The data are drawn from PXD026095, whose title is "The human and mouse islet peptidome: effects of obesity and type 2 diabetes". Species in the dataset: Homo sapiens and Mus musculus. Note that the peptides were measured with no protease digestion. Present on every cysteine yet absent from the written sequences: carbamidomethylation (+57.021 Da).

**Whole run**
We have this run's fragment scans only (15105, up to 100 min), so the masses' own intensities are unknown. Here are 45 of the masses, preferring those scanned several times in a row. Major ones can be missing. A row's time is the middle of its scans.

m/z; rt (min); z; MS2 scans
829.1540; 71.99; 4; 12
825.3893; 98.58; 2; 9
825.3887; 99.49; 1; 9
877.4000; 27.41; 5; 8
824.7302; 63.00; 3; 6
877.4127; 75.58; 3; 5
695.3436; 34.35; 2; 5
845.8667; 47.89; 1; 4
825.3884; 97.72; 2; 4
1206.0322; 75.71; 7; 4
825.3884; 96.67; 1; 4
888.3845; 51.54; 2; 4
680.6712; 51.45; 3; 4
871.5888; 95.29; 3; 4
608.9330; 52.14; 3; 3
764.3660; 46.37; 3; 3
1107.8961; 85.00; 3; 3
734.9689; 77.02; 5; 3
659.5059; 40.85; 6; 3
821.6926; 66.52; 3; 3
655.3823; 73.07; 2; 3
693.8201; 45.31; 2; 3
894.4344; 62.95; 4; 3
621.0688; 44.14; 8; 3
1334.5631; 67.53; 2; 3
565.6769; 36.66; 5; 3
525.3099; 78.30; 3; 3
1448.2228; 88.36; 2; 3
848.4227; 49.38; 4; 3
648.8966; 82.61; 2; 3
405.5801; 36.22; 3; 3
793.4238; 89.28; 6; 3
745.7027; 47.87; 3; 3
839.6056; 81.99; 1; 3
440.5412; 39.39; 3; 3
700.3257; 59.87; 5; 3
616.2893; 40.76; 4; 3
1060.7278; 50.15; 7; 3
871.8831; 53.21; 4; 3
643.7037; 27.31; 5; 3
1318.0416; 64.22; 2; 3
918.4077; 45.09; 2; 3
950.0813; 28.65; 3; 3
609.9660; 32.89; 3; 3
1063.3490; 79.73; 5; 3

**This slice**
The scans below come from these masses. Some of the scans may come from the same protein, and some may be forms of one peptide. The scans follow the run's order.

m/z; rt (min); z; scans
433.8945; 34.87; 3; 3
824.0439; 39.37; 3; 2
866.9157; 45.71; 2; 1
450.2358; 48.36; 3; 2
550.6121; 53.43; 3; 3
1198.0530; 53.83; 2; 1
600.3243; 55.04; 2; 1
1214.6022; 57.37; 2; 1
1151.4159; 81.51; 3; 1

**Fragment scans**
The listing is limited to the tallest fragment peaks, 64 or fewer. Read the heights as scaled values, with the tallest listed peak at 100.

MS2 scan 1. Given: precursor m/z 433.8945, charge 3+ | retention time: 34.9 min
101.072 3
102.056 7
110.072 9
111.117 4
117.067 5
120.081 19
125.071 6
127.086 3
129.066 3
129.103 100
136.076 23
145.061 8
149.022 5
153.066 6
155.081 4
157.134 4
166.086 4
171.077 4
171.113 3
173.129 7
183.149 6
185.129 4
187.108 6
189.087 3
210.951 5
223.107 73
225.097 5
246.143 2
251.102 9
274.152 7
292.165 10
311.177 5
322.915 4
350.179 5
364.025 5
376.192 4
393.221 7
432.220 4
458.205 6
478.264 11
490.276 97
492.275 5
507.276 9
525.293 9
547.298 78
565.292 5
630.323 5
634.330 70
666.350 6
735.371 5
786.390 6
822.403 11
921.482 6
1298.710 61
Peptide call: SYKVSTSGPRAF
Reliability: firm, 99%
Peak assignments: 117.067 int(SG-CO), 120.081 imm. F, 127.086 int(GP-CO), 136.076 imm. Y, 145.061 int(SG), 155.081 int(GP), 166.086 y1, 171.077 int(ST-H2O), 187.108 int(VS), 189.087 int(ST), 223.107 a2, 251.102 b2, 274.152 y5++, 292.165 int(YK), 376.192 y3-NH3, 393.221 y3, 478.264 b4, 490.276 y4, 525.293 y10++, 547.298 y5, 565.292 b5, 634.330 y6, 666.350 b6, 735.371 y7, 822.403 y8, 921.482 y9

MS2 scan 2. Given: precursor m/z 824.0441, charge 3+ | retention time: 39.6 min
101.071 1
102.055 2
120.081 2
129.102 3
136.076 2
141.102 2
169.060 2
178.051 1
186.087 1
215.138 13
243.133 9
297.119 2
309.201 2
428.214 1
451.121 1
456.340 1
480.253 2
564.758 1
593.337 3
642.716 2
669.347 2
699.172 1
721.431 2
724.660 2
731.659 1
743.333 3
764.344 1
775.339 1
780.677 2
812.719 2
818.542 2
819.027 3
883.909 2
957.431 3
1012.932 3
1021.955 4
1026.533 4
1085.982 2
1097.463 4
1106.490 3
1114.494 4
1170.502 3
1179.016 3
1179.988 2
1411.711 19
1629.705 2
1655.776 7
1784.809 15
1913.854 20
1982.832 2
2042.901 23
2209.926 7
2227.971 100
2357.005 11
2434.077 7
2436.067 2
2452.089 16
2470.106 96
Peptide call: LEGQEEEEDNRDSSMKLSFRA
Reliability: firm, 99%
Peak assignments: 101.071 imm. Q, 102.055 imm. E, 120.081 imm. F, 186.087 int(GQ), 215.138 a2, 243.133 b2, 428.214 b4, 480.253 y4, 593.337 y5, 721.431 y6, 743.333 y19+++, 883.909 y15-H2O++, 957.431 y16++, 1021.955 y17++, 1026.533 y9, 1085.982 y18++, 1114.494 y19++, 1170.502 y20-NH3++, 1179.016 y20++, 1411.711 y12, 1655.776 y14, 1784.809 y15, 1913.854 y16, 2042.901 y17, 2227.971 y19, 2357.005 y20, 2470.106 precursor

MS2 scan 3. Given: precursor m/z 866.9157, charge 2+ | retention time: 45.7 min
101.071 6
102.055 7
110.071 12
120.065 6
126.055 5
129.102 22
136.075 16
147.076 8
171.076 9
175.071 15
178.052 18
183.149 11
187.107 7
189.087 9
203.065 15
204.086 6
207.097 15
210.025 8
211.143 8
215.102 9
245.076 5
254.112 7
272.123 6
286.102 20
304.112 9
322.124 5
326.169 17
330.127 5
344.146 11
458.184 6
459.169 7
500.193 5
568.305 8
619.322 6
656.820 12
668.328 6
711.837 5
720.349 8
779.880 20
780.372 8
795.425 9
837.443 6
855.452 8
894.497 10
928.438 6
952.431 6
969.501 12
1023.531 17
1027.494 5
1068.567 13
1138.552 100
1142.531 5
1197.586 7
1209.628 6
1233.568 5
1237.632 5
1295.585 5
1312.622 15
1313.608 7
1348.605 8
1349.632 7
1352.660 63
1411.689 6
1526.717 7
Peptide call: SSPLDNKLNVEDVDST
Reliability: firm, 99%
Peak assignments: 102.055 y1-H2O, 120.065 y1, 147.076 a2, 175.071 b2, 189.087 y2-H2O, 207.097 y2, 254.112 b3-H2O, 272.123 b3, 304.112 y3-H2O, 322.124 y3, 326.169 int(PLD), 330.127 int(DVD), 344.146 int(VED), 458.184 int(NVED), 459.169 int(EDVD), 568.305 int(PLDNK), 656.820 b12++, 779.880 y14++, 837.443 b8-H2O, 855.452 b8, 969.501 b9, 1068.567 b10, 1312.622 b12, 1348.605 y12, 1411.689 b13, 1526.717 b14

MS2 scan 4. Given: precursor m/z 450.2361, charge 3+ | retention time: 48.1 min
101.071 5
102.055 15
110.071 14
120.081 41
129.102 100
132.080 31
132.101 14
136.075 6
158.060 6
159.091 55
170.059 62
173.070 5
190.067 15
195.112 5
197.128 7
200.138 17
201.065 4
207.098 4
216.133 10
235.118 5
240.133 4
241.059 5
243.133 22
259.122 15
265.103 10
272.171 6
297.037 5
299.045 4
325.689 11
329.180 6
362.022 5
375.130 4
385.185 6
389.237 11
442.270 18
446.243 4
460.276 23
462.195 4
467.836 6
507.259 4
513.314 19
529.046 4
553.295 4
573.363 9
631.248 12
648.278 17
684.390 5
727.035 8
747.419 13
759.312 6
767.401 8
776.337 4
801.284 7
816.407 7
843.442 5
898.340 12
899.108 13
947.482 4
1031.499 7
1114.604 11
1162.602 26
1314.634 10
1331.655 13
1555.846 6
Peptide call: WSKMDQLAKEL
Reliability: firm, 99%
Peak assignments: 101.071 imm. Q, 102.055 imm. E, 132.101 y1, 159.091 imm. W, 243.133 y2-H2O, 329.180 int(AKE), 375.130 int(MDQ), 385.185 b3-NH3, 389.237 y3, 442.270 y4-H2O, 460.276 y4, 573.363 y5, 631.248 b5-NH3, 648.278 b5, 684.390 y6-NH3, 759.312 b6-NH3, 776.337 b6, 947.482 y8, 1162.602 y10

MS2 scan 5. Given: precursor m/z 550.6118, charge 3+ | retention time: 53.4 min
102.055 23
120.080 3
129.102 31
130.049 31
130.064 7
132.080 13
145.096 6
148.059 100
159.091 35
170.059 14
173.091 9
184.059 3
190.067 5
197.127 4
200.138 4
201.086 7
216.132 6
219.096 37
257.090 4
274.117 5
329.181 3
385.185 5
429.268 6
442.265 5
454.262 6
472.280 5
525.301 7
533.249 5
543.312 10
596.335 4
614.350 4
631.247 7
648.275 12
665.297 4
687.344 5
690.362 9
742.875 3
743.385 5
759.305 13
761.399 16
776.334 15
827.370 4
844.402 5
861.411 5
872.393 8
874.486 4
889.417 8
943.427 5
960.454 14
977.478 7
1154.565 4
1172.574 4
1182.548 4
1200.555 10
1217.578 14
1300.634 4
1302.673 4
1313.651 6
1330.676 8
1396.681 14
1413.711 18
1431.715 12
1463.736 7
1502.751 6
Compared with scan 4, this peptide measures about 301.13 Da heavier. Recurring here: scan 4's b5 and b6. Moved by the same mass: that scan's y3 to 690.362 (y6 here), y4 to 761.399 (y7 here), y5 to 874.486 (y8 here), y10 to 1463.736 (y13 here).
Peptide call: WSKMDQLAKELTAE
Reliability: firm, 99%
Peak assignments: 102.055 imm. E, 130.049 y1-H2O, 145.096 int(TA-CO), 148.059 y1, 159.091 imm. W, 173.091 int(TA), 200.138 int(AK), 201.086 y2-H2O, 216.132 int(SK), 219.096 y2, 274.117 b2, 329.181 int(AKE), 385.185 b3-NH3, 442.265 int(LAKE), 533.249 b4, 631.247 b5-NH3, 648.275 b5, 690.362 y6, 742.875 b13-H2O++, 743.385 y7-H2O, 759.305 b6-NH3, 761.399 y7, 776.334 b6, 872.393 b7-NH3, 874.486 y8, 889.417 b7, 943.427 b8-NH3, 960.454 b8, 1200.555 b10-NH3, 1217.578 b10, 1302.673 a11, 1313.651 b11-NH3, 1330.676 b11, 1413.711 b12-H2O, 1431.715 b12, 1463.736 y13, 1502.751 b13

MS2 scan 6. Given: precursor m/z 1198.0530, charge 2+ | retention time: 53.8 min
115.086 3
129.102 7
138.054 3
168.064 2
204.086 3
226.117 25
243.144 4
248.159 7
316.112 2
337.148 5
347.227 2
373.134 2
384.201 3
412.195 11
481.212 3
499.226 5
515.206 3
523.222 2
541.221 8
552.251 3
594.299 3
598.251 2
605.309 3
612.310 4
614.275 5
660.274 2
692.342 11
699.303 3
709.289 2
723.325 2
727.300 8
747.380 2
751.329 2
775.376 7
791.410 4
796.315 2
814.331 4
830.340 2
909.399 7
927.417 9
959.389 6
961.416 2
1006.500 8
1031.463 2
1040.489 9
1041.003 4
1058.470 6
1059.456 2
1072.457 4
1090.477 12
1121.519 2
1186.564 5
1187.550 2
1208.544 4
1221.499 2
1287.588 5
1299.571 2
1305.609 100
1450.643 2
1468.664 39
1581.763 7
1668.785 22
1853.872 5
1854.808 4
Peptide call: ADEPQWSLYPSDSQVSEEVKT
Reliability: firm, 99%
Peak assignments: 226.117 int(PQ), 248.159 y2, 316.112 b3, 347.227 y3, 412.195 int(PQW), 499.226 int(PQWS), 515.206 int(PSDSQ), 541.221 b5, 605.309 y5, 612.310 int(PQWSL), 614.275 int(PSDSQV), 692.342 y6, 699.303 a6, 709.289 b6-H2O, 727.300 b6, 775.376 int(PQWSLY), 791.410 y7, 796.315 b7-H2O, 814.331 b7, 909.399 b8-H2O, 927.417 b8, 1006.500 y9, 1040.489 y18++, 1072.457 b9-H2O, 1090.477 b9, 1121.519 y10, 1287.588 y12-H2O, 1305.609 y12, 1468.664 y13, 1581.763 y14, 1668.785 y15

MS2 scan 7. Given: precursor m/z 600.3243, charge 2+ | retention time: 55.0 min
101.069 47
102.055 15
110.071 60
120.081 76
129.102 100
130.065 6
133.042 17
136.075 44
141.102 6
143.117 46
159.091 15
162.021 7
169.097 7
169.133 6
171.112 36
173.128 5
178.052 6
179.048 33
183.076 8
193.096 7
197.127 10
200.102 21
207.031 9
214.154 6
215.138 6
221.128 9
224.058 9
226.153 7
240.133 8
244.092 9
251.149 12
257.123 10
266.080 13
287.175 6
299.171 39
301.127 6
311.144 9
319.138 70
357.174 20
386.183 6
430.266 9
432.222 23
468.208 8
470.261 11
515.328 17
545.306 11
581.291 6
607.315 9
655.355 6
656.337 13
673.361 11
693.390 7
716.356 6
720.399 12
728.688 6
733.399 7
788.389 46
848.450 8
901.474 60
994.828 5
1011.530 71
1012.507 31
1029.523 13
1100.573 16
Peptide call: VAQLDQLLHY
Reliability: firm, 99%
Peak assignments: 101.069 imm. Q, 110.071 imm. H, 136.075 imm. Y, 143.117 a2, 171.112 b2, 200.102 int(AQ), 244.092 int(DQ), 251.149 int(LH), 299.171 b3, 301.127 y2-H2O, 319.138 y2, 357.174 int(QLD), 386.183 y6-NH3++, 432.222 y3, 470.261 int(LDQL), 545.306 y4, 656.337 y5-NH3, 673.361 y5, 788.389 y6, 901.474 y7, 1011.530 y8-H2O, 1012.507 y8-NH3, 1029.523 y8, 1100.573 y9

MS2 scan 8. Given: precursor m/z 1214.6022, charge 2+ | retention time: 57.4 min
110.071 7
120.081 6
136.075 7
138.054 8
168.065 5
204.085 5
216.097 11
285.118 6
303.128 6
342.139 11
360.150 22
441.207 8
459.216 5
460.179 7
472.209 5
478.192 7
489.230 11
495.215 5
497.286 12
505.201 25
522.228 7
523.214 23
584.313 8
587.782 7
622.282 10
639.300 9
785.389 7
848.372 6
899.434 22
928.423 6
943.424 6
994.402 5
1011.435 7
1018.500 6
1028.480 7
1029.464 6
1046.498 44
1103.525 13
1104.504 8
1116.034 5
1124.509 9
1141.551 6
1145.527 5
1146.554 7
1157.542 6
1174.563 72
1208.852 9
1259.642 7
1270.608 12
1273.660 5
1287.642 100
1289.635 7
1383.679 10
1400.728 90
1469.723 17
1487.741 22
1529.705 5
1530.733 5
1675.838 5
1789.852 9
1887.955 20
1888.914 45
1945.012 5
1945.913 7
Peptide call: FLVHSSNNFGAILSSTNVGSNTY-[Amidated]
Reliability: firm, 99%
Peak assignments: 110.071 imm. H, 120.081 imm. F, 136.075 imm. Y, 216.097 int(TN), 285.118 int(STN-H2O), 303.128 int(STN), 360.150 int(GSNT), 497.286 b4, 522.228 y5-H2O, 523.214 y5-NH3, 584.313 b5, 587.782 b11++, 622.282 y6-NH3, 639.300 y6, 785.389 b7, 899.434 b8, 1011.435 y10-NH3, 1018.500 a9, 1029.464 b9-NH3, 1046.498 b9, 1103.525 b10, 1116.034 b22-NH3++, 1124.509 y11-NH3, 1141.551 y11, 1157.542 b11-NH3, 1174.563 b11, 1259.642 a12, 1270.608 b12-NH3, 1287.642 b12, 1383.679 b13-NH3, 1400.728 b13, 1487.741 b14, 1675.838 b16, 1789.852 b17

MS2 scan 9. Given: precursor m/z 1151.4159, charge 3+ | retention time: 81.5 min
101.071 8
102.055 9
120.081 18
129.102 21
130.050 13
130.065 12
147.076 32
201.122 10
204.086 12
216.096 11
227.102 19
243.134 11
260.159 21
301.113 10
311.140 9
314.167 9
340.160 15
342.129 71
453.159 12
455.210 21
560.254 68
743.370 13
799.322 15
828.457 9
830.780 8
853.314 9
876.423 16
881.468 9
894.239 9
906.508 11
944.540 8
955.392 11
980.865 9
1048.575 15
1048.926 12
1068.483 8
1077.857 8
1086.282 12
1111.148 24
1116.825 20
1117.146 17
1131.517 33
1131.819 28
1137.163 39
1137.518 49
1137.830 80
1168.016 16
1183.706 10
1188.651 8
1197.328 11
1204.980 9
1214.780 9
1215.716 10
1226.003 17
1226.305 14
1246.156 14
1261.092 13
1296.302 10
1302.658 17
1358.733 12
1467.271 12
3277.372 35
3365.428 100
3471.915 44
Peptide call: not identified

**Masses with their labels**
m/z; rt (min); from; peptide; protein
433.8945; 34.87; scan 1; SYKVSTSGPRAF; KRT8 (or a close relative)
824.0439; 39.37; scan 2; LEGQEEEEDNRDSSMKLSFRA; CHGA
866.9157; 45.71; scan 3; SSPLDNKLNVEDVDST; SCG3
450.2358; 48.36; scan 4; WSKMDQLAKEL; CHGA
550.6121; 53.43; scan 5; WSKMDQLAKELTAE; CHGA
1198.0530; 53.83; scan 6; ADEPQWSLYPSDSQVSEEVKT; CHGB
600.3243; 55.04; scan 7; VAQLDQLLHY; CHGB
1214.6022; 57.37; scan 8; FLVHSSNNFGAILSSTNVGSNTY-[Amidated]; IAPP
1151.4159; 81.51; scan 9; unknown; -

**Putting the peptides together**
- Scans 2, 4 and 5: 3 peptides of Chromogranin-A (CHGA, P10645, Homo sapiens). These scans cover residues 342-355 and 358-378 of its 457 residues.
- Scans 6 and 7: 2 peptides of Secretogranin-1 (CHGB, P05060, Homo sapiens). These scans cover residues 134-154 and 604-613 of its 677 residues.